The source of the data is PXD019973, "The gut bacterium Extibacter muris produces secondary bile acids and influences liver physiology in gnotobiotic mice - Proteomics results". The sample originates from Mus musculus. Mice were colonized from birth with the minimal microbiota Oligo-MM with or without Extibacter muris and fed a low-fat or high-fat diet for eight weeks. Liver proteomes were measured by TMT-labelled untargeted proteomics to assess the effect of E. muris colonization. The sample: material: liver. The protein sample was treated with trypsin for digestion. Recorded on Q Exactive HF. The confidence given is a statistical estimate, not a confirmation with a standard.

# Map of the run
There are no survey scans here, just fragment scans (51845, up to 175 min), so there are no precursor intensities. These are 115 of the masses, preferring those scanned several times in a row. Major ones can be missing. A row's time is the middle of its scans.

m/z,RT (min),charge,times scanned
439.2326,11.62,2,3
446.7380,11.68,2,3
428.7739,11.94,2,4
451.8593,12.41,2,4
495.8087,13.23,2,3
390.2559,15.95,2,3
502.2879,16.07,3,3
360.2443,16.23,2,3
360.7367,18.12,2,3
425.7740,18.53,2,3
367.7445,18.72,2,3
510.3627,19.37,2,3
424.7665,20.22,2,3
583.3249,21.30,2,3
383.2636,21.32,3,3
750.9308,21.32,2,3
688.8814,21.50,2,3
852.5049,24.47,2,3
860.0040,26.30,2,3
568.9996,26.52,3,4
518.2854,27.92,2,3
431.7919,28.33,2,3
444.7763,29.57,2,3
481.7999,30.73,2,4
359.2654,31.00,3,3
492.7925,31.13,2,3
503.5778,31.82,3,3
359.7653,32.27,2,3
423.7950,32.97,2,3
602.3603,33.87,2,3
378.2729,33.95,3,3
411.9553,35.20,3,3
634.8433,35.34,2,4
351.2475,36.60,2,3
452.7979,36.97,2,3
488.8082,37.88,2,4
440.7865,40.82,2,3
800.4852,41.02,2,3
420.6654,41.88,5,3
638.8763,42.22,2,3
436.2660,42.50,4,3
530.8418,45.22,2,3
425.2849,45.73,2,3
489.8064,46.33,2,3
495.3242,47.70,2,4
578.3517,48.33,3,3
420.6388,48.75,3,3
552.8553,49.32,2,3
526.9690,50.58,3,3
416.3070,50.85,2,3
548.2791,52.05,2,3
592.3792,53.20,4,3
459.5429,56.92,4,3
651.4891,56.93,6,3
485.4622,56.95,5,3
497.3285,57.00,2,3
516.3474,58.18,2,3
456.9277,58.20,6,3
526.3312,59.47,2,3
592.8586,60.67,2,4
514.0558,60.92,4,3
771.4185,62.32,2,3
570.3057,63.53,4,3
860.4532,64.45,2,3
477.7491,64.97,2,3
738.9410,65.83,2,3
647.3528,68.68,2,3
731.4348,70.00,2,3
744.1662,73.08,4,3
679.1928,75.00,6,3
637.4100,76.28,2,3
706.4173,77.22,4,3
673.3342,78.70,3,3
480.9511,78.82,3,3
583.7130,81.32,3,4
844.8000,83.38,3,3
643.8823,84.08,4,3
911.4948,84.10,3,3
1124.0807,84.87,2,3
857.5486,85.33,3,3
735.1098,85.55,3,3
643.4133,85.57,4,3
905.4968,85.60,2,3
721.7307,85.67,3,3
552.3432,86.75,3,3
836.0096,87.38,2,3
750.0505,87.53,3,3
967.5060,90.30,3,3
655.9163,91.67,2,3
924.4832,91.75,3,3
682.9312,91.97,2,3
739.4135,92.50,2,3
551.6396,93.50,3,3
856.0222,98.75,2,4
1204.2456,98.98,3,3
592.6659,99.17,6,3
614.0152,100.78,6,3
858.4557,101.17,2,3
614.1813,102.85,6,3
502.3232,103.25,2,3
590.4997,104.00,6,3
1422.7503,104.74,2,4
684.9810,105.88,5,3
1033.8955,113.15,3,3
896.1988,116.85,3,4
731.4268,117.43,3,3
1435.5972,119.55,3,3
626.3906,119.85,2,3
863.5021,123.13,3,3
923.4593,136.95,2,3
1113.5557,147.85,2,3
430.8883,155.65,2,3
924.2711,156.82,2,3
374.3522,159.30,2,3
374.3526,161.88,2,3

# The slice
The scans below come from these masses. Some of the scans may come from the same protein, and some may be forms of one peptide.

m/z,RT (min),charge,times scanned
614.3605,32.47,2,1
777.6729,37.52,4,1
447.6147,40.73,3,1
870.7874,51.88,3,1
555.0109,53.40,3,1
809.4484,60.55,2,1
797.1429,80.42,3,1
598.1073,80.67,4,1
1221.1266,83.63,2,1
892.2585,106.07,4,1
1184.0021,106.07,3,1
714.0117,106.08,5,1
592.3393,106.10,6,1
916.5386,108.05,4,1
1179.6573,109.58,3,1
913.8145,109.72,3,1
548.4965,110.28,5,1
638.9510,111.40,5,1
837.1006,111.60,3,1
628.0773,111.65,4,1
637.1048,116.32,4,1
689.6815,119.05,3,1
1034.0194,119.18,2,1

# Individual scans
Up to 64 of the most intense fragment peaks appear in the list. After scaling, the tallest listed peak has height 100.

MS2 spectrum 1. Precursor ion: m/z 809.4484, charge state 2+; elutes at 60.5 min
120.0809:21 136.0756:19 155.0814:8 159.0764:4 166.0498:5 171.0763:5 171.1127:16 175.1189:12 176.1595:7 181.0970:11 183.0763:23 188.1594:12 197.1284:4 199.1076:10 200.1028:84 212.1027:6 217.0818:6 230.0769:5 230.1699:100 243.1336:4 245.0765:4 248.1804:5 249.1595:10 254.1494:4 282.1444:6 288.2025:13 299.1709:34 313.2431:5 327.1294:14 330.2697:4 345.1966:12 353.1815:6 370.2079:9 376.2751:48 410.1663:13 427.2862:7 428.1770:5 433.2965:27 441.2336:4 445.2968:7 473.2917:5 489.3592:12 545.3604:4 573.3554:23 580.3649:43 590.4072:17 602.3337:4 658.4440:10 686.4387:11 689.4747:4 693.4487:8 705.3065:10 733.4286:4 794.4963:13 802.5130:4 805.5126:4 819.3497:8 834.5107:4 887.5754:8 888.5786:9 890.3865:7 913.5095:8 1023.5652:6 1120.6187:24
Assignments:
376.2751  y1
433.2965  y2
580.3649  y3
693.4487  y4
794.4963  y5
1023.5652  y8
1120.6187  y9
200.1028  b2
299.1709  b3
370.2079  b4
183.0763  b2-NH3
282.1444  b3-NH3
353.1815  b4-NH3
155.0814  internal-PG
171.1127  internal-VA
212.1027  internal-PGG
217.0818  internal-DT
230.0769  internal-GGD
327.1294  internal-PGGD
428.1770  internal-PGGDT
120.0809  Imm-F
230.1699  intact tag
Putative peptide: AQVAQPGGDTIFGK[TMT6plex]
Estimated confidence: 99%
Alternative assignments: none found

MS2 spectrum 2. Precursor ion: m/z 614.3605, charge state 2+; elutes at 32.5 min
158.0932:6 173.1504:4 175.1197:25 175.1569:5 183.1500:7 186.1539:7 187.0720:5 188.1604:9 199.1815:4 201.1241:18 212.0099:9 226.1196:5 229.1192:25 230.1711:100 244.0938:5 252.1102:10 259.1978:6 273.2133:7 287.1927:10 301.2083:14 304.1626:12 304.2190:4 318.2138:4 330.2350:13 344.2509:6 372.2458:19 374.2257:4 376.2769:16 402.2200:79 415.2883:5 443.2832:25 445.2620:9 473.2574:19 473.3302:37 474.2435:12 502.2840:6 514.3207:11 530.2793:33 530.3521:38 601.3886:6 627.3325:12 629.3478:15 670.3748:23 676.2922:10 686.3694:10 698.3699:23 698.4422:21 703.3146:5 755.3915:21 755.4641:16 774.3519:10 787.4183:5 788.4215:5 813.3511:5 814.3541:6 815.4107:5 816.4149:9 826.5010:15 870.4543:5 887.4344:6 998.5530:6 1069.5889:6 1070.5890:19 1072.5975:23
Assignments:
376.2769  y1
473.3302  y2
530.3521  y3
601.3886  y4
698.4422  y5
755.4641  y6
826.5010  y7
287.1927  b1
402.2200  b2
473.2574  b3
530.2793  b4
627.3325  b5
698.3699  b6
755.3915  b7
259.1978  a1
374.2257  a2
445.2620  a3
502.2840  a4
670.3748  a6
226.1196  internal-AGP
244.0938  internal-DAG
230.1711  intact tag
Putative peptide: [TMT6plex]-GDAGPAGPK[TMT6plex]
Estimated confidence: 99%
Alternative assignments: none found
Probably co-isolated: [TMT6plex]-AAAADGEPLHNEEER, 3+, precursor 613.30. Ions: y1 175.1197, y2 304.1626, b2 372.2458, b3 443.2832, b4 514.3207, b5 629.3478, y5 676.2922, b6 686.3694, y6 813.3511, b7 815.4107

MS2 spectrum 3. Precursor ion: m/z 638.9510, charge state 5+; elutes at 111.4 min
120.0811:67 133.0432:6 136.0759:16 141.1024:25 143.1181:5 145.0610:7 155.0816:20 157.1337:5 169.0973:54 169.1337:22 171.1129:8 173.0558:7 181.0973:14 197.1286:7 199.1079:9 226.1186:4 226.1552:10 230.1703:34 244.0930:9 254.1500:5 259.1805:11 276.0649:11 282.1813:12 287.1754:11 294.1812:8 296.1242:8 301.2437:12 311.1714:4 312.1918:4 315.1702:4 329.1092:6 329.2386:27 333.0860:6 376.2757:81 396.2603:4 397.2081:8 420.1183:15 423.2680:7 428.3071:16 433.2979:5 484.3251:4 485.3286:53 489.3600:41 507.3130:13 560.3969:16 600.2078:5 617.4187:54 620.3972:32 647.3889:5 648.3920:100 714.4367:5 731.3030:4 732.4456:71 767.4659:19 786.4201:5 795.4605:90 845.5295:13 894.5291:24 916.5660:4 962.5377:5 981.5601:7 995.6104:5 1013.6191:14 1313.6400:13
Assignments:
376.2757  y1
489.3600  y2
560.3969  y3
617.4187  y4
329.2386  b1
428.3071  b2
485.3286  b3
648.3920  b4
795.4605  b5
894.5291  b6
981.5601  b7
1313.6400  b10
714.4367  y5-NH3
995.6104  y8-NH3
301.2437  a1
620.3972  a4
767.4659  a5
141.1024  internal-PA-CO
143.1181  internal-GI-CO
145.0610  internal-SG
155.0816  internal-GP
169.0973  internal-PA
169.1337  internal-PV-CO
171.1129  internal-GI
181.0973  internal-PT-H2O
197.1286  internal-PV
199.1079  internal-PT
254.1500  internal-GPV
276.0649  internal-C[Carbamidomethyl]D
282.1813  internal-PAI
294.1812  internal-PVP
312.1918  internal-PTI
333.0860  internal-GC[Carbamidomethyl]D
420.1183  internal-SGC[Carbamidomethyl]D
120.0811  Imm-F
133.0432  Imm-C(cam)
136.0759  Imm-Y
230.1703  intact tag
Putative peptide: [TMT6plex]-VVGYFVSGC[Carbamidomethyl]DPTIMGIGPVPAINGALK[TMT6plex]
Estimated confidence: 90%
Alternative assignments: none found

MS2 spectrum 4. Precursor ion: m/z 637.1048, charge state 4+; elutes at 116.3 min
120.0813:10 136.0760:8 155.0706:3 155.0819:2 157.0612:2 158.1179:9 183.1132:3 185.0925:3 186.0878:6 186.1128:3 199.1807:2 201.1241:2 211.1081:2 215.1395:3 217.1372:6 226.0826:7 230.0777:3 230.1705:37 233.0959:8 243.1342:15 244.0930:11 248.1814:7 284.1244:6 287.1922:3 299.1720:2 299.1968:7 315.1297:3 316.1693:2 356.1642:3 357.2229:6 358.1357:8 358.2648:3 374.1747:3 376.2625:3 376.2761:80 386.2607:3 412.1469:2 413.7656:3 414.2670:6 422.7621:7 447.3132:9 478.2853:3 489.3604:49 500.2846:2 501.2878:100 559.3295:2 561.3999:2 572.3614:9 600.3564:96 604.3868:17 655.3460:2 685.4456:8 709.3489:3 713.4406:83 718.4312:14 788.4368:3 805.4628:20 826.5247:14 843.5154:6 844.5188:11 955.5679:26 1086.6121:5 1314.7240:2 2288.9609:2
Assignments:
376.2761  y1
489.3604  y2
604.3868  y3
718.4312  y4
805.4628  y5
287.1922  b1
386.2607  b2
501.2878  b3
600.3564  b4
713.4406  b5
826.5247  b6
955.5679  b7
1086.6121  b8
788.4368  y5-NH3
358.2648  a2
572.3614  a4
685.4456  a5
183.1132  internal-LS-H2O
186.0878  internal-AN
201.1241  internal-LS
215.1395  internal-IE-CO
226.0826  internal-NE-H2O
230.0777  internal-ND
243.1342  internal-IE
244.0930  internal-NE
299.1720  internal-LAN
315.1297  internal-ANE
316.1693  internal-MLA
356.1642  internal-IEM-H2O
358.1357  internal-NEN
374.1747  internal-IEM
230.1705  intact tag
Putative peptide: [TMT6plex]-GVDVIIEMLANENLSNDLK[TMT6plex]
Estimated confidence: 99%
Alternative assignments: none found

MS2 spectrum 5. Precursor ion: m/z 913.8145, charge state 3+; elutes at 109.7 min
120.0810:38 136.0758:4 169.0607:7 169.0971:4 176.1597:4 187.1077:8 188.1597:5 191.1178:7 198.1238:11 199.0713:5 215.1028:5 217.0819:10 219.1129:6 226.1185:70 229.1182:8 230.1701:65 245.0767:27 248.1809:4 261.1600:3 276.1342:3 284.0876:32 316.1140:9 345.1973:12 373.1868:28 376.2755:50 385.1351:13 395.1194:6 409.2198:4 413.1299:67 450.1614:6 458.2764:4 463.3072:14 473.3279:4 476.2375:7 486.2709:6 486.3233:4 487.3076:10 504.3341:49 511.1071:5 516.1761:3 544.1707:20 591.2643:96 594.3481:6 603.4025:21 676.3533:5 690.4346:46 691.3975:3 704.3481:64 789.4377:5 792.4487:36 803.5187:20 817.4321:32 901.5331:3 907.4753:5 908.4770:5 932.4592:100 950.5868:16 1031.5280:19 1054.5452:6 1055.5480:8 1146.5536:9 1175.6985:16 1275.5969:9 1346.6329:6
Assignments:
376.2755  y1
504.3341  y2
603.4025  y3
690.4346  y4
803.5187  y5
950.5868  y6
1175.6985  y8
345.1973  b1
476.2375  b2
591.2643  b3
704.3481  b4
817.4321  b5
932.4592  b6
1031.5280  b7
1146.5536  b8
1275.5969  b9
1346.6329  b10
486.3233  y2-H2O
487.3076  y2-NH3
676.3533  a4
789.4377  a5
169.0971  internal-AP
187.1077  internal-SV
191.1178  internal-AF-CO
198.1238  internal-PQ-CO
215.1028  internal-DV
217.0819  internal-N[Deamidated]E-CO
219.1129  internal-AF
226.1185  internal-PQ
229.1182  internal-DL
245.0767  internal-N[Deamidated]E
261.1600  internal-FL
276.1342  internal-QF
316.1140  internal-N[Deamidated]EA
373.1868  internal-PQF
486.2709  internal-PQFL
120.0810  Imm-F
230.1701  intact tag
Putative peptide: [TMT6plex]-DMDLIDVN[Deamidated]EAFAPQFLSVQK[TMT6plex]
Estimated confidence: 99%
Alternative assignments: none found

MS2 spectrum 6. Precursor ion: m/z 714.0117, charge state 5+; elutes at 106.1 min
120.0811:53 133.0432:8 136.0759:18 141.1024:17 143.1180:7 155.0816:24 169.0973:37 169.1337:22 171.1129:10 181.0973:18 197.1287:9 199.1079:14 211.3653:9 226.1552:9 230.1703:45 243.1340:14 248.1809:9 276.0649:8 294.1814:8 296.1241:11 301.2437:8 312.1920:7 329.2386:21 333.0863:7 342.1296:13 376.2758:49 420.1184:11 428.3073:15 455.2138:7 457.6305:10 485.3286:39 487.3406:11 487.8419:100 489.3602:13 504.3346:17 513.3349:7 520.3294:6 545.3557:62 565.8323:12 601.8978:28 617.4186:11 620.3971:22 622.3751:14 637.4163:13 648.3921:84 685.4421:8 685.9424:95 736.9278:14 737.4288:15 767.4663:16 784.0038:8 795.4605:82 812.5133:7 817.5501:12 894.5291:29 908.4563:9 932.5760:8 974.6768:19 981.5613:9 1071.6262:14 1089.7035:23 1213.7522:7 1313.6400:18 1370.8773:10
Assignments:
376.2758  y1
974.6768  y5
487.8419  y5++
1089.7035  y6
545.3557  y6++
601.8978  y7++
637.4163  y8++
1370.8773  y9
685.9424  y9++
457.6305  y9+++
784.0038  y11++
812.5133  y12++
329.2386  b1
428.3073  b2
485.3286  b3
648.3921  b4
795.4605  b5
894.5291  b6
981.5613  b7
1313.6400  b10
301.2437  a1
620.3971  a4
767.4663  a5
141.1024  internal-PA-CO
143.1180  internal-GI-CO
155.0816  internal-GP
169.0973  internal-PA
169.1337  internal-PV-CO
171.1129  internal-GI
181.0973  internal-PT-H2O
197.1287  internal-PV
199.1079  internal-PT
276.0649  internal-C[Carbamidomethyl]D
294.1814  internal-PVP
312.1920  internal-PTI
333.0863  internal-GC[Carbamidomethyl]D
420.1184  internal-SGC[Carbamidomethyl]D
120.0811  Imm-F
133.0432  Imm-C(cam)
136.0759  Imm-Y
230.1703  intact tag
Putative peptide: [TMT6plex]-VVGYFVSGC[Carbamidomethyl]DPTIM[Oxidation]GIGPVPAIN[Deamidated]GALK[TMT6plex]K[TMT6plex] as its M+1 isotope
Estimated confidence: 90%
Alternative assignments: none found

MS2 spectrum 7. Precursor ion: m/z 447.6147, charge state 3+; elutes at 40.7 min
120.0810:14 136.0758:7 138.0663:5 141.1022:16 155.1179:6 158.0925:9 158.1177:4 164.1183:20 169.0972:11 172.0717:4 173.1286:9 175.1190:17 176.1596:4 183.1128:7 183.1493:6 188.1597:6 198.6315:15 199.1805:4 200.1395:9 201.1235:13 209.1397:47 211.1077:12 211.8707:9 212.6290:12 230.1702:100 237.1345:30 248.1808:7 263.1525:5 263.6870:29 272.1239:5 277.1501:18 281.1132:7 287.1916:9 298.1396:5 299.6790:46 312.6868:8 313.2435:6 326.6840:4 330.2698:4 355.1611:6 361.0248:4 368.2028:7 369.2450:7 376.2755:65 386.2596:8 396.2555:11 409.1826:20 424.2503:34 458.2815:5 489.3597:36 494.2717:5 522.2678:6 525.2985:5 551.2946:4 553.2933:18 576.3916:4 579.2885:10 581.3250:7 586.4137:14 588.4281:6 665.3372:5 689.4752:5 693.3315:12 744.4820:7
Assignments:
376.2755  y1
489.3597  y2
588.4281  y3
689.4752  y4
287.1916  b1
424.2503  b2
212.6290  b2++
553.2933  b3
277.1501  b3++
326.6840  b4++
386.2596  y5-NH3++
368.2028  b5-H2O++
396.2555  a2
525.2985  a3
230.1702  intact tag
Putative peptide: [TMT6plex]-GHEVTVLK[TMT6plex]
Estimated confidence: 99%
Alternative assignments: none found

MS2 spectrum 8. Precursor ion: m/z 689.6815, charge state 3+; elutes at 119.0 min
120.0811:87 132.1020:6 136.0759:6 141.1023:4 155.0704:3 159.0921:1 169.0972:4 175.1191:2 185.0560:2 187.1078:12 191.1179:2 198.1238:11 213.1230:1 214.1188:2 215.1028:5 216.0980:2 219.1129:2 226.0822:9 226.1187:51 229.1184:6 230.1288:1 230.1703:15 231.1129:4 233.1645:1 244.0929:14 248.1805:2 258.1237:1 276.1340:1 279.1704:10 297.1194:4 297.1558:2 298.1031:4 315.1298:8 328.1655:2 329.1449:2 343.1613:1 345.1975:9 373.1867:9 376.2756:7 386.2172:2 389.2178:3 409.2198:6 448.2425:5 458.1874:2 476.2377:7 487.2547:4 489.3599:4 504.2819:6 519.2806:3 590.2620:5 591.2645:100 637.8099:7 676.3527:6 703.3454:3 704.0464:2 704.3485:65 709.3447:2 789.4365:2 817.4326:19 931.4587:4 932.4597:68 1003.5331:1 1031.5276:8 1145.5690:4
Relative to scan 5, this peptide measures about 672.40 Da lighter. Recurring here: scan 5's b1, b2, b3, b4, b5, b6 and b7.
Assignments:
132.1020  y1
279.1704  y2
504.2819  y4
345.1975  b1
476.2377  b2
591.2645  b3
704.3485  b4
817.4326  b5
932.4597  b6
1031.5276  b7
1145.5690  b8
389.2178  y3-H2O
487.2547  y4-NH3
448.2425  a2
676.3527  a4
789.4365  a5
1003.5331  a7
141.1023  internal-AP-CO
169.0972  internal-AP
187.1078  internal-DV-CO
191.1179  internal-AF-CO
198.1238  internal-PQ-CO
214.1188  internal-VN
215.1028  internal-DV
216.0980  internal-NE-CO
219.1129  internal-AF
226.0822  internal-NE-H2O
226.1187  internal-PQ
229.1184  internal-DL
244.0929  internal-NE
276.1340  internal-QF
297.1194  internal-NEA-H2O
297.1558  internal-APQ
315.1298  internal-NEA
329.1449  internal-DVN
343.1613  internal-VNE
373.1867  internal-PQF
458.1874  internal-DVNE
120.0811  Imm-F
230.1703  intact tag
Putative peptide: [TMT6plex]-DMDLIDVNEAFAPQFL
Estimated confidence: 99%
Alternative assignments: none found

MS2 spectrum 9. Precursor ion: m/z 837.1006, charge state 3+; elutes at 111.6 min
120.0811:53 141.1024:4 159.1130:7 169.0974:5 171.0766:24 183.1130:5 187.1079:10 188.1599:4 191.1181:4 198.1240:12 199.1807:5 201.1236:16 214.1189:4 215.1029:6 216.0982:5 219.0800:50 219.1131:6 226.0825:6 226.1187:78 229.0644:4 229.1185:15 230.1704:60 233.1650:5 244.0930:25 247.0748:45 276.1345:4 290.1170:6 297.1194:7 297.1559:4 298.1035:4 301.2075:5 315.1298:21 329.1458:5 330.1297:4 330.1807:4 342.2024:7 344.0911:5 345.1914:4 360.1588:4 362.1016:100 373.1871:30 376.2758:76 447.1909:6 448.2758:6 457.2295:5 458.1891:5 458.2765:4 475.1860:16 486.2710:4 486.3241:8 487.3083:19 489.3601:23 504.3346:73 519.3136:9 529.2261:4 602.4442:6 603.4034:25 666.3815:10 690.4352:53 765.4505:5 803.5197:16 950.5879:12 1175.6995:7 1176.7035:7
Relative to scan 5, the neutral mass is about 230.14 Da lighter. Recurring here: that scan's y1, y2, y3, y4, y5, y6 and y8.
Assignments:
376.2758  y1
504.3346  y2
603.4034  y3
690.4352  y4
803.5197  y5
950.5879  y6
1175.6995  y8
247.0748  b2
362.1016  b3
475.1860  b4
486.3241  y2-H2O
487.3083  y2-NH3
229.0644  b2-H2O
344.0911  b3-H2O
219.0800  a2
447.1909  a4
141.1024  internal-AP-CO
159.1130  internal-SV-CO
169.0974  internal-AP
183.1130  internal-LS-H2O
187.1079  internal-SV
191.1181  internal-AF-CO
198.1240  internal-PQ-CO
201.1236  internal-LS
214.1189  internal-VN
215.1029  internal-DV
216.0982  internal-NE-CO
219.1131  internal-AF
226.0825  internal-NE-H2O
226.1187  internal-PQ
229.1185  internal-DL
244.0930  internal-NE
276.1345  internal-QF
297.1194  internal-NEA-H2O
297.1559  internal-APQ
315.1298  internal-NEA
329.1458  internal-DVN
342.2024  internal-DLI
360.1588  internal-MDL
373.1871  internal-PQF
457.2295  internal-DLID
458.1891  internal-DVNE
486.2710  internal-PQFL
120.0811  Imm-F
230.1704  intact tag
1176.7035  y8 isotope
Putative peptide: DMDLIDVNEAFAPQFLSVQK[TMT6plex]
Estimated confidence: 99%
Alternative assignments: none found

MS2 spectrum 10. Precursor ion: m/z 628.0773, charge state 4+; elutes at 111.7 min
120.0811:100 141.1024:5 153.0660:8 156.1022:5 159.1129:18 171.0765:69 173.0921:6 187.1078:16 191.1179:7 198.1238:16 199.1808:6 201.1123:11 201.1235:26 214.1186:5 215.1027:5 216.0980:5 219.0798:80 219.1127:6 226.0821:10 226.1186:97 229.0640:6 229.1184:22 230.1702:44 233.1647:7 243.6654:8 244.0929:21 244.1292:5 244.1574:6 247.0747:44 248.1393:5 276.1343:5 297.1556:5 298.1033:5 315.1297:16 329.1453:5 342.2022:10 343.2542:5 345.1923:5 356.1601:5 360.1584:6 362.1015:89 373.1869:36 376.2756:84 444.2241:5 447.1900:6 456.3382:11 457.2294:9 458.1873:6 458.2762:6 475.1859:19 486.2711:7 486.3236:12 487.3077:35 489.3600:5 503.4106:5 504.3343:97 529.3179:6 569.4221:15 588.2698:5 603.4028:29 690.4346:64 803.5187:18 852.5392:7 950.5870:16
Same neutral mass as scan 9, in a different charge state and at about the same time. Shared peaks include that scan's b3, b4, y1, y2, y3, y4, y5 and y6.
Assignments:
376.2756  y1
504.3343  y2
603.4028  y3
690.4346  y4
803.5187  y5
950.5870  y6
247.0747  b2
362.1015  b3
475.1859  b4
588.2698  b5
486.3236  y2-H2O
487.3077  y2-NH3
244.1574  y2-NH3++
229.0640  b2-H2O
219.0798  a2
447.1900  a4
159.1129  internal-SV-CO
187.1078  internal-SV
191.1179  internal-AF-CO
198.1238  internal-PQ-CO
201.1235  internal-LS
214.1186  internal-VN
215.1027  internal-DV
216.0980  internal-NE-CO
219.1127  internal-AF
226.0821  internal-NE-H2O
226.1186  internal-PQ
229.1184  internal-DL
244.0929  internal-NE
248.1393  internal-QF-CO
276.1343  internal-QF
297.1556  internal-APQ
315.1297  internal-NEA
329.1453  internal-DVN
342.2022  internal-DLI
360.1584  internal-MDL
373.1869  internal-PQF
444.2241  internal-FAPQ
457.2294  internal-DLID
458.1873  internal-DVNE
486.2711  internal-PQFL
120.0811  Imm-F
230.1702  intact tag
Putative peptide: DMDLIDVNEAFAPQFLSVQK[TMT6plex]
Estimated confidence: 99%
Alternative assignments: none found

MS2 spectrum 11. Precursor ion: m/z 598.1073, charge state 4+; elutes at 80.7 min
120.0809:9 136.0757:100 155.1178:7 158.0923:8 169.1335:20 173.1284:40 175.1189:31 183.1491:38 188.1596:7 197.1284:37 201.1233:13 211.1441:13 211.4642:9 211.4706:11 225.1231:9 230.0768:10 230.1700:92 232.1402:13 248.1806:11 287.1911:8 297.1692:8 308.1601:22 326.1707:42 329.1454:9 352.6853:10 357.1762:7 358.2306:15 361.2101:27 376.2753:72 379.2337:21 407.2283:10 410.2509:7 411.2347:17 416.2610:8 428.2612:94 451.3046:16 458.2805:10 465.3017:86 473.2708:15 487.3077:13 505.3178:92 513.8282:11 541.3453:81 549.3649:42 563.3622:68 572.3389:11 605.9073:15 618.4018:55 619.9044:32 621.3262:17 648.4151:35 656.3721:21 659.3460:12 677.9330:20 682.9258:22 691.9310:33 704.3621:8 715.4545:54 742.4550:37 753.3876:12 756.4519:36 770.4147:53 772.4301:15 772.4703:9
Assignments:
376.2753  y1
505.3178  y2
618.4018  y3
715.4545  y4
358.2306  y4++
287.1911  b1
473.2708  b2
572.3389  b3
465.3017  b4++
513.8282  b5++
563.3622  b6++
619.9044  b7++
648.4151  b8++
691.9310  b9++
756.4519  b10++
487.3077  y2-H2O
682.9258  b9-H2O++
169.1335  internal-PV-CO
183.1491  internal-PL-CO
197.1284  internal-PV
211.1441  internal-PL
136.0757  Imm-Y
230.1700  intact tag
Putative peptide: [TMT6plex]-GWVK[TMT6plex]PVIGSEYPLEK[TMT6plex]
Estimated confidence: 99%
Alternative assignments: none found

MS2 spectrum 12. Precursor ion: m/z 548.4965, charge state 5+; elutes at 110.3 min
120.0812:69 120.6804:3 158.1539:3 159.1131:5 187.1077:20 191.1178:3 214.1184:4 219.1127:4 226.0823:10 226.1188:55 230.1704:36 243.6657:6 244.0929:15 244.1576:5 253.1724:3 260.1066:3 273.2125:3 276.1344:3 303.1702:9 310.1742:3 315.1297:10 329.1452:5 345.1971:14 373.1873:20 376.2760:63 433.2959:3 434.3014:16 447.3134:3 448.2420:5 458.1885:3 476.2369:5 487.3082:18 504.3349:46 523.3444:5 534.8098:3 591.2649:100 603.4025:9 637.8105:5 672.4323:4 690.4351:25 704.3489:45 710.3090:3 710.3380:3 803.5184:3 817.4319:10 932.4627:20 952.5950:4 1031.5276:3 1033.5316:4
Compared with scan 10, the neutral mass is about 229.17 Da heavier. The peaks in common include scan 10's y1, y2, y3, y4 and y5. Moved by the same mass: that scan's b2 to 476.2369, b3 to 591.2649, b4 to 704.3489, b5 to 817.4319.
Assignments:
376.2760  y1
504.3349  y2
603.4025  y3
690.4351  y4
803.5184  y5
345.1971  b1
476.2369  b2
591.2649  b3
704.3489  b4
817.4319  b5
932.4627  b6
1031.5276  b7
487.3082  y2-NH3
244.1576  y2-NH3++
448.2420  a2
159.1131  internal-SV-CO
187.1077  internal-SV
191.1178  internal-AF-CO
214.1184  internal-VN
219.1127  internal-AF
226.0823  internal-NE-H2O
226.1188  internal-PQ
244.0929  internal-NE
276.1344  internal-QF
315.1297  internal-NEA
329.1452  internal-DVN
373.1873  internal-PQF
458.1885  internal-DVNE
120.0812  Imm-F
230.1704  intact tag
Putative peptide: [TMT6plex]-DMDLIDVNEAFAPQFLSVQK[TMT6plex]
Estimated confidence: 99%
Alternative assignments: none found

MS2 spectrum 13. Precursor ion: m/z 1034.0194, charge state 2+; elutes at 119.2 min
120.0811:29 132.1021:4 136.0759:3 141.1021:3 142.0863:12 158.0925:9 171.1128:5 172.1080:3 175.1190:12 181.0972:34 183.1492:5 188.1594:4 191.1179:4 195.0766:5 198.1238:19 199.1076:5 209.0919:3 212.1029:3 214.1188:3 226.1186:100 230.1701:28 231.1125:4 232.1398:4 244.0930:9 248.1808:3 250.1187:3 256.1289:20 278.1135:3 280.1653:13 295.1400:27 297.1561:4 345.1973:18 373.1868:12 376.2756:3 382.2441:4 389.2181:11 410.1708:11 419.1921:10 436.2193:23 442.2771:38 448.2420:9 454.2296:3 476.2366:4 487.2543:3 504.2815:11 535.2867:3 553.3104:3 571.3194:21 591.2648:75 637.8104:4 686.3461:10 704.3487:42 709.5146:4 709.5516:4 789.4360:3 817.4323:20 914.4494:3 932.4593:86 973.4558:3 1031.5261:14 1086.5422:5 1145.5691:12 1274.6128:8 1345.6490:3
The same neutral mass as scan 8, at another charge and at about the same time. Recurring here: that scan's b3, b4, b5, b6, b7, b8, y1 and y4.
Assignments:
132.1021  y1
504.2815  y4
345.1973  b1
476.2366  b2
591.2648  b3
704.3487  b4
817.4323  b5
932.4593  b6
1031.5261  b7
1145.5691  b8
1274.6128  b9
1345.6490  b10
389.2181  y3-H2O
487.2543  y4-NH3
914.4494  b6-H2O
448.2420  a2
789.4360  a5
198.1238  internal-PQ-CO
214.1188  internal-VN
226.1186  internal-PQ
244.0930  internal-NE
297.1561  internal-APQ
373.1868  internal-PQF
419.1921  internal-EAFA
120.0811  Imm-F
230.1701  intact tag
Putative peptide: [TMT6plex]-DMDLIDVNEAFAPQFL
Estimated confidence: 99%
Alternative assignments: none found

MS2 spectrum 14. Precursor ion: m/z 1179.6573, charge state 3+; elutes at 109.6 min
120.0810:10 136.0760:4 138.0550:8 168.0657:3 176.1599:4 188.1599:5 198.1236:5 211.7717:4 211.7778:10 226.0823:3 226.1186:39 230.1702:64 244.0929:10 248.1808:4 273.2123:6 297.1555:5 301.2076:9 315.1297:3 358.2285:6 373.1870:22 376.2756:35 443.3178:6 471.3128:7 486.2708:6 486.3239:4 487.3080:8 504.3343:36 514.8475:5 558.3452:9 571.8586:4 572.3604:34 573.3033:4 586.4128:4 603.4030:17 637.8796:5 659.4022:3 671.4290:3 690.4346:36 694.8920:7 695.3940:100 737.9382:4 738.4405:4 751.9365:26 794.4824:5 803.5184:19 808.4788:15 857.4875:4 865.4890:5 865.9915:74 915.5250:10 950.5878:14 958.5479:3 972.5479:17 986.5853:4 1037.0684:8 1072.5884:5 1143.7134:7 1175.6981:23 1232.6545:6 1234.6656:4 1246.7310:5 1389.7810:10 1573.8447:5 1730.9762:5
Compared with scan 12, the neutral mass is about 798.50 Da heavier. Recurring here: that scan's y1, y2, y3, y4 and y5. Moved by the same mass: scan 12's b1 to 1143.7134 (b7 here), b3 to 1389.7810 (b9 here), b6 to 1730.9762 (b12 here).
Assignments:
376.2756  y1
504.3343  y2
603.4030  y3
690.4346  y4
803.5184  y5
950.5878  y6
1175.6981  y8
1246.7310  y9
301.2076  b1
358.2285  b2
471.3128  b3
558.3452  b4
671.4290  b5
514.8475  b6++
1143.7134  b7
572.3604  b7++
637.8796  b8++
1389.7810  b9
695.3940  b9++
751.9365  b10++
808.4788  b11++
1730.9762  b12
865.9915  b12++
915.5250  b13++
972.5479  b14++
1037.0684  b15++
1072.5884  b16++
486.3239  y2-H2O
487.3080  y2-NH3
273.2123  a1
443.3178  a3
198.1236  internal-PQ-CO
226.0823  internal-NE-H2O
226.1186  internal-PQ
244.0929  internal-NE
297.1555  internal-APQ
315.1297  internal-NEA
373.1870  internal-PQF
486.2708  internal-PQFL
573.3033  internal-PQFLS
120.0810  Imm-F
230.1702  intact tag
Putative peptide: [TMT6plex]-AGLSLK[TMT6plex]DMDLIDVNEAFAPQFLSVQK[TMT6plex]
Estimated confidence: 99%
Alternative assignments: none found

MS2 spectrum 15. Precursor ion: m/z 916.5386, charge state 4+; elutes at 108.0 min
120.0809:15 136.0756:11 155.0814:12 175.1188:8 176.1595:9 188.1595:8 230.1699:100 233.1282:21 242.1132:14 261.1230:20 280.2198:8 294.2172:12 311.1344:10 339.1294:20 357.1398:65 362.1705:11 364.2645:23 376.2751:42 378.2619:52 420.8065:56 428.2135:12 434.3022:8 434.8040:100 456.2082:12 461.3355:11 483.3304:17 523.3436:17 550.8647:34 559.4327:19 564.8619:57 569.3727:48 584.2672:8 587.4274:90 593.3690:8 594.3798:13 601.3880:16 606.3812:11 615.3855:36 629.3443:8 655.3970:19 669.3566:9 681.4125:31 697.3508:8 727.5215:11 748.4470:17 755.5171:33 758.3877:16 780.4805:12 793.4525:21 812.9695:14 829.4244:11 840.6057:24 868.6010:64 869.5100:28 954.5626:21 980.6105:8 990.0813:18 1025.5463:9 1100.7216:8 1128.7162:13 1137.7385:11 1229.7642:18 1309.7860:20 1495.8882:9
Assignments:
376.2751  y1
523.3436  y2
594.3798  y3
681.4125  y4
780.4805  y5
1137.7385  y6
569.3727  y6++
1309.7860  y8
655.3970  y8++
1495.8882  y10
748.4470  y10++
812.9695  y11++
869.5100  y12++
954.5626  y14++
990.0813  y15++
587.4274  b1
294.2172  b1++
755.5171  b3
378.2619  b3++
868.6010  b4
434.8040  b4++
483.3304  b5++
1128.7162  b6
564.8619  b6++
1229.7642  b7
615.3855  b7++
793.4525  b11++
606.3812  b7-H2O++
559.4327  a1
727.5215  a3
840.6057  a4
1100.7216  a6
155.0814  internal-PG
233.1282  internal-PY-CO
242.1132  internal-PGS
261.1230  internal-PY
357.1398  internal-PGSD
362.1705  internal-PYT
456.2082  internal-PGSDV
120.0809  Imm-F
136.0756  Imm-Y
230.1699  intact tag
Putative peptide: [TMT6plex]-K[TMT6plex]PALPYTPGSDVAGIIESVGDK[TMT6plex]VSAFK[TMT6plex]
Estimated confidence: 99%
Alternative assignments: none found

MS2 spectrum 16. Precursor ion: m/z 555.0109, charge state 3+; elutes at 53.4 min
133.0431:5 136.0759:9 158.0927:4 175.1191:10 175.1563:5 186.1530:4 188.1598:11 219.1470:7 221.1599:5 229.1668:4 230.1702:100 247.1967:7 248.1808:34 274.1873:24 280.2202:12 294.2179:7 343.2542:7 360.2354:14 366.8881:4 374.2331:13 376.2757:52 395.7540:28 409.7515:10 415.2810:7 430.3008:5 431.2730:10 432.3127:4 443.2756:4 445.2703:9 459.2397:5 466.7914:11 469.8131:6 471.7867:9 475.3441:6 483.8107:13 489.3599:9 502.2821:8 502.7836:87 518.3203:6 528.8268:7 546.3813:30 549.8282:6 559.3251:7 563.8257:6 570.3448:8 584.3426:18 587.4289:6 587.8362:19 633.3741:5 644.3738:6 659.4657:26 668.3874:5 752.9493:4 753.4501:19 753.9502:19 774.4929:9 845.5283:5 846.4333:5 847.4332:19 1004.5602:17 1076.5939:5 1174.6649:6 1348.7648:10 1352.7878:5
Assignments:
376.2757  y1
489.3599  y2
546.3813  y3
659.4657  y4
774.4929  y5
845.5283  y6
1076.5939  y8
587.4289  b1
294.2179  b1++
374.2331  b2++
409.7515  b3++
445.2703  b4++
1004.5602  b5
502.7836  b5++
559.3251  b6++
1174.6649  b7
587.8362  b7++
644.3738  b8++
133.0431  Imm-C(cam)
230.1702  intact tag
Putative peptide: [TMT6plex]-K[TMT6plex]C[Carbamidomethyl]AADLGLK[TMT6plex]
Estimated confidence: 99%
Alternative assignments: none found

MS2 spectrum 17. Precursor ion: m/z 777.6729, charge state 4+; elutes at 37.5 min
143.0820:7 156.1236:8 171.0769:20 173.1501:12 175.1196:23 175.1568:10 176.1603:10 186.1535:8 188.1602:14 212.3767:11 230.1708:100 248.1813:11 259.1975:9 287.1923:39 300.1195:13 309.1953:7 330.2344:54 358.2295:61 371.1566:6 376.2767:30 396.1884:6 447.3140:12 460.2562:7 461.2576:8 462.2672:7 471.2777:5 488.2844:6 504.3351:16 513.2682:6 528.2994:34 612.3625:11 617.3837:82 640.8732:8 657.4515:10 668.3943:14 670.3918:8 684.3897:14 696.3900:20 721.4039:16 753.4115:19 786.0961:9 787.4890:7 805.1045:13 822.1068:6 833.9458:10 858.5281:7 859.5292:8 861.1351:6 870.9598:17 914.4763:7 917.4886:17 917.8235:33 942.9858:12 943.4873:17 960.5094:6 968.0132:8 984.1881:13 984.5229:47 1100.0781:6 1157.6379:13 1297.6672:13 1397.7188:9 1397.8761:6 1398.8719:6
Assignments:
376.2767  y1
447.3140  y2
504.3351  y3
617.3837  y4
309.1953  y4++
787.4890  y6
858.5281  y7
1157.6379  y10
721.4039  y13++
870.9598  y16++
914.4763  y17++
942.9858  y18++
917.4886  y25+++
287.1923  b1
358.2295  b2
471.2777  b3
528.2994  b4
696.3900  b6
753.4115  b7
612.3625  b9++
640.8732  b10++
684.3897  b11++
833.9458  b14++
259.1975  a1
330.2344  a2
668.3943  a6
143.0820  internal-P[Oxidation]G-CO
171.0769  internal-P[Oxidation]G
300.1195  internal-P[Oxidation]GE
371.1566  internal-P[Oxidation]GEA
396.1884  internal-P[Oxidation]GPAG
230.1708  intact tag
859.5292  y7 isotope
917.8235  y25+++ isotope
943.4873  y18++ isotope
Putative peptide: [TMT6plex]-GAP[Oxidation]GPAGP[Oxidation]K[TMT6plex]GSP[Oxidation]GEAGRP[Oxidation]GEAGLP[Oxidation]GAK[TMT6plex]
Estimated confidence: 75%
Alternative assignments: none found

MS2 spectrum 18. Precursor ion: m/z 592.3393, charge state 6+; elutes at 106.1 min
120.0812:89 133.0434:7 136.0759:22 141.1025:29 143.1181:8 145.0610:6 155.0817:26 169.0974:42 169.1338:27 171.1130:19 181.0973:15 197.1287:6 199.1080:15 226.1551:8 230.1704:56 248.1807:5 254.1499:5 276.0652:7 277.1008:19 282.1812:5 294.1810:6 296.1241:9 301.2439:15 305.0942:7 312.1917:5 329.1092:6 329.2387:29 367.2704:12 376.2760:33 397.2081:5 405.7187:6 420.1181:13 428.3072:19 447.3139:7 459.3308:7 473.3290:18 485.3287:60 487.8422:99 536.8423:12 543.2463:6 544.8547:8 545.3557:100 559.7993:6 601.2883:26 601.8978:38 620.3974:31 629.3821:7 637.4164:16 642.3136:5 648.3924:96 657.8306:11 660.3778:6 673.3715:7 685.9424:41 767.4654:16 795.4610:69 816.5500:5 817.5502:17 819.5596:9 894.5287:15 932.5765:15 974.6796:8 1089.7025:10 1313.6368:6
Relative to scan 3, the neutral mass is about 358.27 Da heavier. Shared peaks include scan 3's b1, b2, b3, b4, b5, b6, b10 and y1.
Assignments:
376.2760  y1
367.2704  y2++
459.3308  y4++
974.6796  y5
487.8422  y5++
1089.7025  y6
545.3557  y6++
601.8978  y7++
637.4164  y8++
685.9424  y9++
329.2387  b1
428.3072  b2
485.3287  b3
648.3924  b4
795.4610  b5
894.5287  b6
1313.6368  b10
536.8423  y6-NH3++
301.2439  a1
620.3974  a4
767.4654  a5
141.1025  internal-PA-CO
143.1181  internal-GI-CO
145.0610  internal-SG
155.0817  internal-GP
169.0974  internal-PA
169.1338  internal-PV-CO
171.1130  internal-GI
181.0973  internal-PT-H2O
197.1287  internal-PV
199.1080  internal-PT
254.1499  internal-GPV
276.0652  internal-C[Carbamidomethyl]D
282.1812  internal-PAI
294.1810  internal-PVP
305.0942  internal-SGC[Carbamidomethyl]
312.1917  internal-PTI
397.2081  internal-PAIN[Deamidated]
420.1181  internal-SGC[Carbamidomethyl]D
120.0812  Imm-F
133.0434  Imm-C(cam)
136.0759  Imm-Y
230.1704  intact tag
Putative peptide: [TMT6plex]-VVGYFVSGC[Carbamidomethyl]DPTIMGIGPVPAIN[Deamidated]GALK[TMT6plex]K[TMT6plex]
Estimated confidence: 99%
Alternative assignments: none found

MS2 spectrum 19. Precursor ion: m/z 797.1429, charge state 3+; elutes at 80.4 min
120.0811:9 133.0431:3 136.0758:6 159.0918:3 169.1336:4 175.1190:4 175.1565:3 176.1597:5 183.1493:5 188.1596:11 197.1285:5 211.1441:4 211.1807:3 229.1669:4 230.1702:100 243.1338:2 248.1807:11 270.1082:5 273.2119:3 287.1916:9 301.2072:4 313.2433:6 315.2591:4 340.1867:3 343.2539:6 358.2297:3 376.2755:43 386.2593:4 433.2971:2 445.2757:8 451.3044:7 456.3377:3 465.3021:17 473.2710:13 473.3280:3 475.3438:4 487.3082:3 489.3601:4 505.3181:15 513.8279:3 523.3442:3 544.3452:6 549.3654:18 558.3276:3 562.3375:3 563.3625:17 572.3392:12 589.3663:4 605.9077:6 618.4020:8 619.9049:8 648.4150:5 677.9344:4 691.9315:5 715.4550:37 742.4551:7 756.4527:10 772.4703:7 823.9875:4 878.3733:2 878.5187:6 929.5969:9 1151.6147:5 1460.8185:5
The same neutral mass as scan 11, at another charge and at about the same time. Recurring here: that scan's b8++, b9++, b10++, y1, y2, y3, y4 and y4++.
Assignments:
376.2755  y1
505.3181  y2
618.4020  y3
715.4550  y4
358.2297  y4++
878.5187  y5
1151.6147  y8
1460.8185  y11
287.1916  b1
473.2710  b2
572.3392  b3
929.5969  b4
465.3021  b4++
513.8279  b5++
563.3625  b6++
619.9049  b7++
648.4150  b8++
691.9315  b9++
756.4527  b10++
487.3082  y2-H2O
445.2757  a2
544.3452  a3
169.1336  internal-PV-CO
183.1493  internal-PL-CO
197.1285  internal-PV
211.1441  internal-PL
243.1338  internal-LE
340.1867  internal-PLE
136.0758  Imm-Y
159.0918  Imm-W
230.1702  intact tag
Putative peptide: [TMT6plex]-GWVK[TMT6plex]PVIGSEYPLEK[TMT6plex]
Estimated confidence: 99%
Alternative assignments: none found

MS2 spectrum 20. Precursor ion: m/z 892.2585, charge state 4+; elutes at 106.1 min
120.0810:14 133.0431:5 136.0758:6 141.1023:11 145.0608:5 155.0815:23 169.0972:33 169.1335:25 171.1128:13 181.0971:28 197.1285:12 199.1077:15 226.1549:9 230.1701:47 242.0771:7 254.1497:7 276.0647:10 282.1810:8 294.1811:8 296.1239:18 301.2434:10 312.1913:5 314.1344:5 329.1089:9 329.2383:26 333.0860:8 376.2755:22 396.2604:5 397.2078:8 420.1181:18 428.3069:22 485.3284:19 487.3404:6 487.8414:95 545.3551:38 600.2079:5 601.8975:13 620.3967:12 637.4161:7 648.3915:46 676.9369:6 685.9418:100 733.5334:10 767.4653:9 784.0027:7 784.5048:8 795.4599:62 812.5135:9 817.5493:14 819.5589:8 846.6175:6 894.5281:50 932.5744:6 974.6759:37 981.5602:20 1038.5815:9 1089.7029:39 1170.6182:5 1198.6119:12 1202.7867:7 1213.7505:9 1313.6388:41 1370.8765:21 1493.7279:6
Assignments:
376.2755  y1
733.5334  y2
846.6175  y3
974.6759  y5
487.8414  y5++
1089.7029  y6
545.3551  y6++
1202.7867  y7
601.8975  y7++
637.4161  y8++
1370.8765  y9
685.9418  y9++
784.0027  y11++
812.5135  y12++
329.2383  b1
428.3069  b2
485.3284  b3
648.3915  b4
795.4599  b5
894.5281  b6
981.5602  b7
1038.5815  b8
1198.6119  b9
1313.6388  b10
1493.7279  b12-H2O
301.2434  a1
620.3967  a4
767.4653  a5
1170.6182  a9
141.1023  internal-PA-CO
145.0608  internal-SG
155.0815  internal-GP
169.0972  internal-PA
169.1335  internal-PV-CO
171.1128  internal-GI
181.0971  internal-PT-H2O
197.1285  internal-PV
199.1077  internal-PT
254.1497  internal-GPV
276.0647  internal-C[Carbamidomethyl]D
282.1810  internal-PAI
294.1811  internal-PVP
296.1239  internal-DPT-H2O
312.1913  internal-PTI
314.1344  internal-DPT
333.0860  internal-GC[Carbamidomethyl]D
397.2078  internal-PAIN[Deamidated]
420.1181  internal-SGC[Carbamidomethyl]D
120.0810  Imm-F
133.0431  Imm-C(cam)
136.0758  Imm-Y
230.1701  intact tag
784.5048  y11++ isotope
Putative peptide: [TMT6plex]-VVGYFVSGC[Carbamidomethyl]DPTIM[Oxidation]GIGPVPAIN[Deamidated]GALK[TMT6plex]K[TMT6plex] as its M+1 isotope
Estimated confidence: 90%
Alternative assignments: none found

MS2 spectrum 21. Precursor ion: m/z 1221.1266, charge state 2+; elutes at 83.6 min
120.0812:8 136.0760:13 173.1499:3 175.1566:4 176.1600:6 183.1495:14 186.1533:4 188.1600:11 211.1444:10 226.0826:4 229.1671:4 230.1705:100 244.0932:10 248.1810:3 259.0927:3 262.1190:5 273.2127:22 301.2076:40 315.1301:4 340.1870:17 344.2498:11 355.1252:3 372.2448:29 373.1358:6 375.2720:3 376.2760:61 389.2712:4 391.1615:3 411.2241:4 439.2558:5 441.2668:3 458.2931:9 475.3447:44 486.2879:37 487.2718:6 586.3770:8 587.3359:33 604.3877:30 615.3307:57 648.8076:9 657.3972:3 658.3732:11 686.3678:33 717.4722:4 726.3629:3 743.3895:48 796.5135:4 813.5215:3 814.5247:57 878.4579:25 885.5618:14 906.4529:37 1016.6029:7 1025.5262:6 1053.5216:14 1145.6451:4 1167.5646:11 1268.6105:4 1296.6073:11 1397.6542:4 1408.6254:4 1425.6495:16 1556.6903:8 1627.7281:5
Assignments:
376.2760  y1
475.3447  y2
604.3877  y3
717.4722  y4
814.5247  y5
885.5618  y6
1016.6029  y7
1145.6451  y8
301.2076  b1
372.2448  b2
486.2879  b3
615.3307  b4
686.3678  b5
743.3895  b6
906.4529  b7
1053.5216  b8
1167.5646  b9
1296.6073  b10
1425.6495  b11
1556.6903  b12
1627.7281  b13
586.3770  y3-H2O
796.5135  y5-H2O
726.3629  b6-NH3
1408.6254  b11-NH3
273.2127  a1
344.2498  a2
458.2931  a3
587.3359  a4
658.3732  a5
878.4579  a7
1025.5262  a8
1268.6105  a10
1397.6542  a11
183.1495  internal-PI-CO
211.1444  internal-PI
226.0826  internal-NE-H2O
244.0932  internal-NE
259.0927  internal-EE
262.1190  internal-FN
315.1301  internal-ANE
340.1870  internal-PIE
355.1252  internal-NEE-H2O
373.1358  internal-NEE
391.1615  internal-FNE
411.2241  internal-APIE
439.2558  internal-PIEV
120.0812  Imm-F
136.0760  Imm-Y
230.1705  intact tag
Putative peptide: [TMT6plex]-AANEAGYFNEEMAPIEVK[TMT6plex]
Estimated confidence: 99%
Alternative assignments: none found

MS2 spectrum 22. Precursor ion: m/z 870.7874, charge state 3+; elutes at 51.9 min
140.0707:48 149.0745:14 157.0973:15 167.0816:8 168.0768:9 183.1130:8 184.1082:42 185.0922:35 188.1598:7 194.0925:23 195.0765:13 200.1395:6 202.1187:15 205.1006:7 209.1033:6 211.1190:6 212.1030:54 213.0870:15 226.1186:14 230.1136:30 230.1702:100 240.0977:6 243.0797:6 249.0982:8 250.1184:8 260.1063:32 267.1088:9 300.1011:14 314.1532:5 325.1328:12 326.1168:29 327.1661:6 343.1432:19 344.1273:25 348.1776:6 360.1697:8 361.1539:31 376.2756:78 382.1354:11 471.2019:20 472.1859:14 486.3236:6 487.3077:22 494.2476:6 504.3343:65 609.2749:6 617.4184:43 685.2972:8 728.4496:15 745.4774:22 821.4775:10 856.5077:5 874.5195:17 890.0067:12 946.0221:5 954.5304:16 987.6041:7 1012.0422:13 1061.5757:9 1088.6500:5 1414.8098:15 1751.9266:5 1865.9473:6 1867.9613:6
Assignments:
376.2756  y1
504.3343  y2
617.4184  y3
745.4774  y4
874.5195  y5
987.6041  y6
1088.6500  y7
1414.8098  y10
821.4775  y12++
890.0067  y13++
954.5304  y14++
1012.0422  y15++
1061.5757  y16++
230.1136  b2
361.1539  b3
486.3236  y2-H2O
487.3077  y2-NH3
728.4496  y4-NH3
856.5077  y5-H2O
946.0221  y14-NH3++
212.1030  b2-H2O
213.0870  b2-NH3
343.1432  b3-H2O
344.1273  b3-NH3
471.2019  b4-H2O
472.1859  b4-NH3
685.2972  b6-H2O
202.1187  a2
209.1033  internal-HA
226.1186  internal-PQ
249.0982  internal-EH-H2O
260.1063  internal-MQ
267.1088  internal-EH
327.1661  internal-PQT
382.1354  internal-DEH
494.2476  internal-EHAR
230.1702  intact tag
Putative peptide: QTMQVDEHARPQTTLEQLQK[TMT6plex]
Estimated confidence: 99%
Alternative assignments: none found

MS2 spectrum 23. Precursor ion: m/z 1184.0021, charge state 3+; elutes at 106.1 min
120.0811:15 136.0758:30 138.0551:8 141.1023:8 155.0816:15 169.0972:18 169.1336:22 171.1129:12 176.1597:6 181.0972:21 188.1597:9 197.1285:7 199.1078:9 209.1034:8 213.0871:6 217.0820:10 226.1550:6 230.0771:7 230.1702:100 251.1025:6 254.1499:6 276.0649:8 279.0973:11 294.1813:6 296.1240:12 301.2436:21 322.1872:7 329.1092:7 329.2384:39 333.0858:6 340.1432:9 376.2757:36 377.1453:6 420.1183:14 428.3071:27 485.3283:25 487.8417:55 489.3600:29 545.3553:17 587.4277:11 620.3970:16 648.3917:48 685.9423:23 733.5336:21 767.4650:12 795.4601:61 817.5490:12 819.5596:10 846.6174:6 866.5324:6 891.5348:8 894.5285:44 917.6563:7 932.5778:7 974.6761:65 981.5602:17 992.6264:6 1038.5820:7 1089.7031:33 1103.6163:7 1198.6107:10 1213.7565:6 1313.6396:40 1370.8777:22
Assignments:
376.2757  y1
733.5336  y2
846.6174  y3
917.6563  y4
974.6761  y5
487.8417  y5++
1089.7031  y6
545.3553  y6++
1370.8777  y9
685.9423  y9++
329.2384  b1
428.3071  b2
485.3283  b3
648.3917  b4
795.4601  b5
894.5285  b6
981.5602  b7
1038.5820  b8
1198.6107  b9
1313.6396  b10
301.2436  a1
620.3970  a4
767.4650  a5
866.5324  a6
141.1023  internal-PA-CO
155.0816  internal-GP
169.0972  internal-PA
169.1336  internal-PV-CO
171.1129  internal-GI
181.0972  internal-PT-H2O
197.1285  internal-PV
199.1078  internal-PT
213.0871  internal-DP
254.1499  internal-GPV
276.0649  internal-C[Carbamidomethyl]D
294.1813  internal-PVP
333.0858  internal-GC[Carbamidomethyl]D
420.1183  internal-SGC[Carbamidomethyl]D
120.0811  Imm-F
136.0758  Imm-Y
230.1702  intact tag
Putative peptide: [TMT6plex]-VVGYFVSGC[Carbamidomethyl]DPTIMGIGPVPAIN[Deamidated]GALK[TMT6plex]K[TMT6plex] as its M+1 isotope
Estimated confidence: 90%
Alternative assignments: none found

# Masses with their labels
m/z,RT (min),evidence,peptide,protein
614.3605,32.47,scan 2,[TMT6plex]-GDAGPAGPK[TMT6plex],Col1a1
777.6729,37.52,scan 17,[TMT6plex]-GAP[Oxidation]GPAGP[Oxidation]K[TMT6plex]GSP[Oxidation]GEAGRP[Oxidation]GEAGLP[Oxidation]GAK[TMT6plex] (uncertain),"Col1a1, if the peptide is right"
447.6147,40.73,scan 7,[TMT6plex]-GHEVTVLK[TMT6plex],Ugt2a3
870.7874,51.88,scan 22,QTMQVDEHARPQTTLEQLQK[TMT6plex],Acaa2
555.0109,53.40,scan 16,[TMT6plex]-K[TMT6plex]C[Carbamidomethyl]AADLGLK[TMT6plex],Hint1
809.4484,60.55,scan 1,AQVAQPGGDTIFGK[TMT6plex],Hint1
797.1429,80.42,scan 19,[TMT6plex]-GWVK[TMT6plex]PVIGSEYPLEK[TMT6plex],Cryz
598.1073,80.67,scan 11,[TMT6plex]-GWVK[TMT6plex]PVIGSEYPLEK[TMT6plex],Cryz
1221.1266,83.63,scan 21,[TMT6plex]-AANEAGYFNEEMAPIEVK[TMT6plex],Acaa2
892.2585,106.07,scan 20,[TMT6plex]-VVGYFVSGC[Carbamidomethyl]DPTIM[Oxidation]GIGPVPAIN[Deamidated]GALK[TMT6plex]K[TMT6plex] as its M+1 isotope,Acaa2
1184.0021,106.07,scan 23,[TMT6plex]-VVGYFVSGC[Carbamidomethyl]DPTIMGIGPVPAIN[Deamidated]GALK[TMT6plex]K[TMT6plex] as its M+1 isotope,Acaa2
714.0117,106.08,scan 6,[TMT6plex]-VVGYFVSGC[Carbamidomethyl]DPTIM[Oxidation]GIGPVPAIN[Deamidated]GALK[TMT6plex]K[TMT6plex] as its M+1 isotope,Acaa2
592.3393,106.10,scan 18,[TMT6plex]-VVGYFVSGC[Carbamidomethyl]DPTIMGIGPVPAIN[Deamidated]GALK[TMT6plex]K[TMT6plex],Acaa2
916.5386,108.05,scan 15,[TMT6plex]-K[TMT6plex]PALPYTPGSDVAGIIESVGDK[TMT6plex]VSAFK[TMT6plex],Cryz
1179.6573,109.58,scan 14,[TMT6plex]-AGLSLK[TMT6plex]DMDLIDVNEAFAPQFLSVQK[TMT6plex],Acaa2
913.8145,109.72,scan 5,[TMT6plex]-DMDLIDVN[Deamidated]EAFAPQFLSVQK[TMT6plex],Acaa2
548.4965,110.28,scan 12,[TMT6plex]-DMDLIDVNEAFAPQFLSVQK[TMT6plex],Acaa2
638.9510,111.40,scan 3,[TMT6plex]-VVGYFVSGC[Carbamidomethyl]DPTIMGIGPVPAINGALK[TMT6plex],Acaa2
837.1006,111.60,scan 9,DMDLIDVNEAFAPQFLSVQK[TMT6plex],Acaa2
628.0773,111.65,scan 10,DMDLIDVNEAFAPQFLSVQK[TMT6plex],Acaa2
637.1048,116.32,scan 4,[TMT6plex]-GVDVIIEMLANENLSNDLK[TMT6plex],Cryz
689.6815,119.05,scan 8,[TMT6plex]-DMDLIDVNEAFAPQFL,Acaa2
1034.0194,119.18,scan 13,[TMT6plex]-DMDLIDVNEAFAPQFL,Acaa2

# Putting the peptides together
- Scans 1 and 16: 2 peptides of Adenosine 5'-monophosphoramidase HINT1 (Hint1, P70349). These scans cover residues 8-21 and 83-91 of its 126 residues.
- Scans 3, 5, 6, 8, 9, 10, 12, 13, 14, 18, 20, 21, 22 and 23: 7 peptides of 3-ketoacyl-CoA thiolase, mitochondrial (Acaa2, Q8BWT1). These scans cover residues 192-209, 215-234 and 279-332 of its 397 residues.
- Scans 4, 11, 15 and 19: 3 peptides of Quinone oxidoreductase (Cryz, P47199). These scans cover residues 62-88, 219-237 and 295-309 of its 331 residues.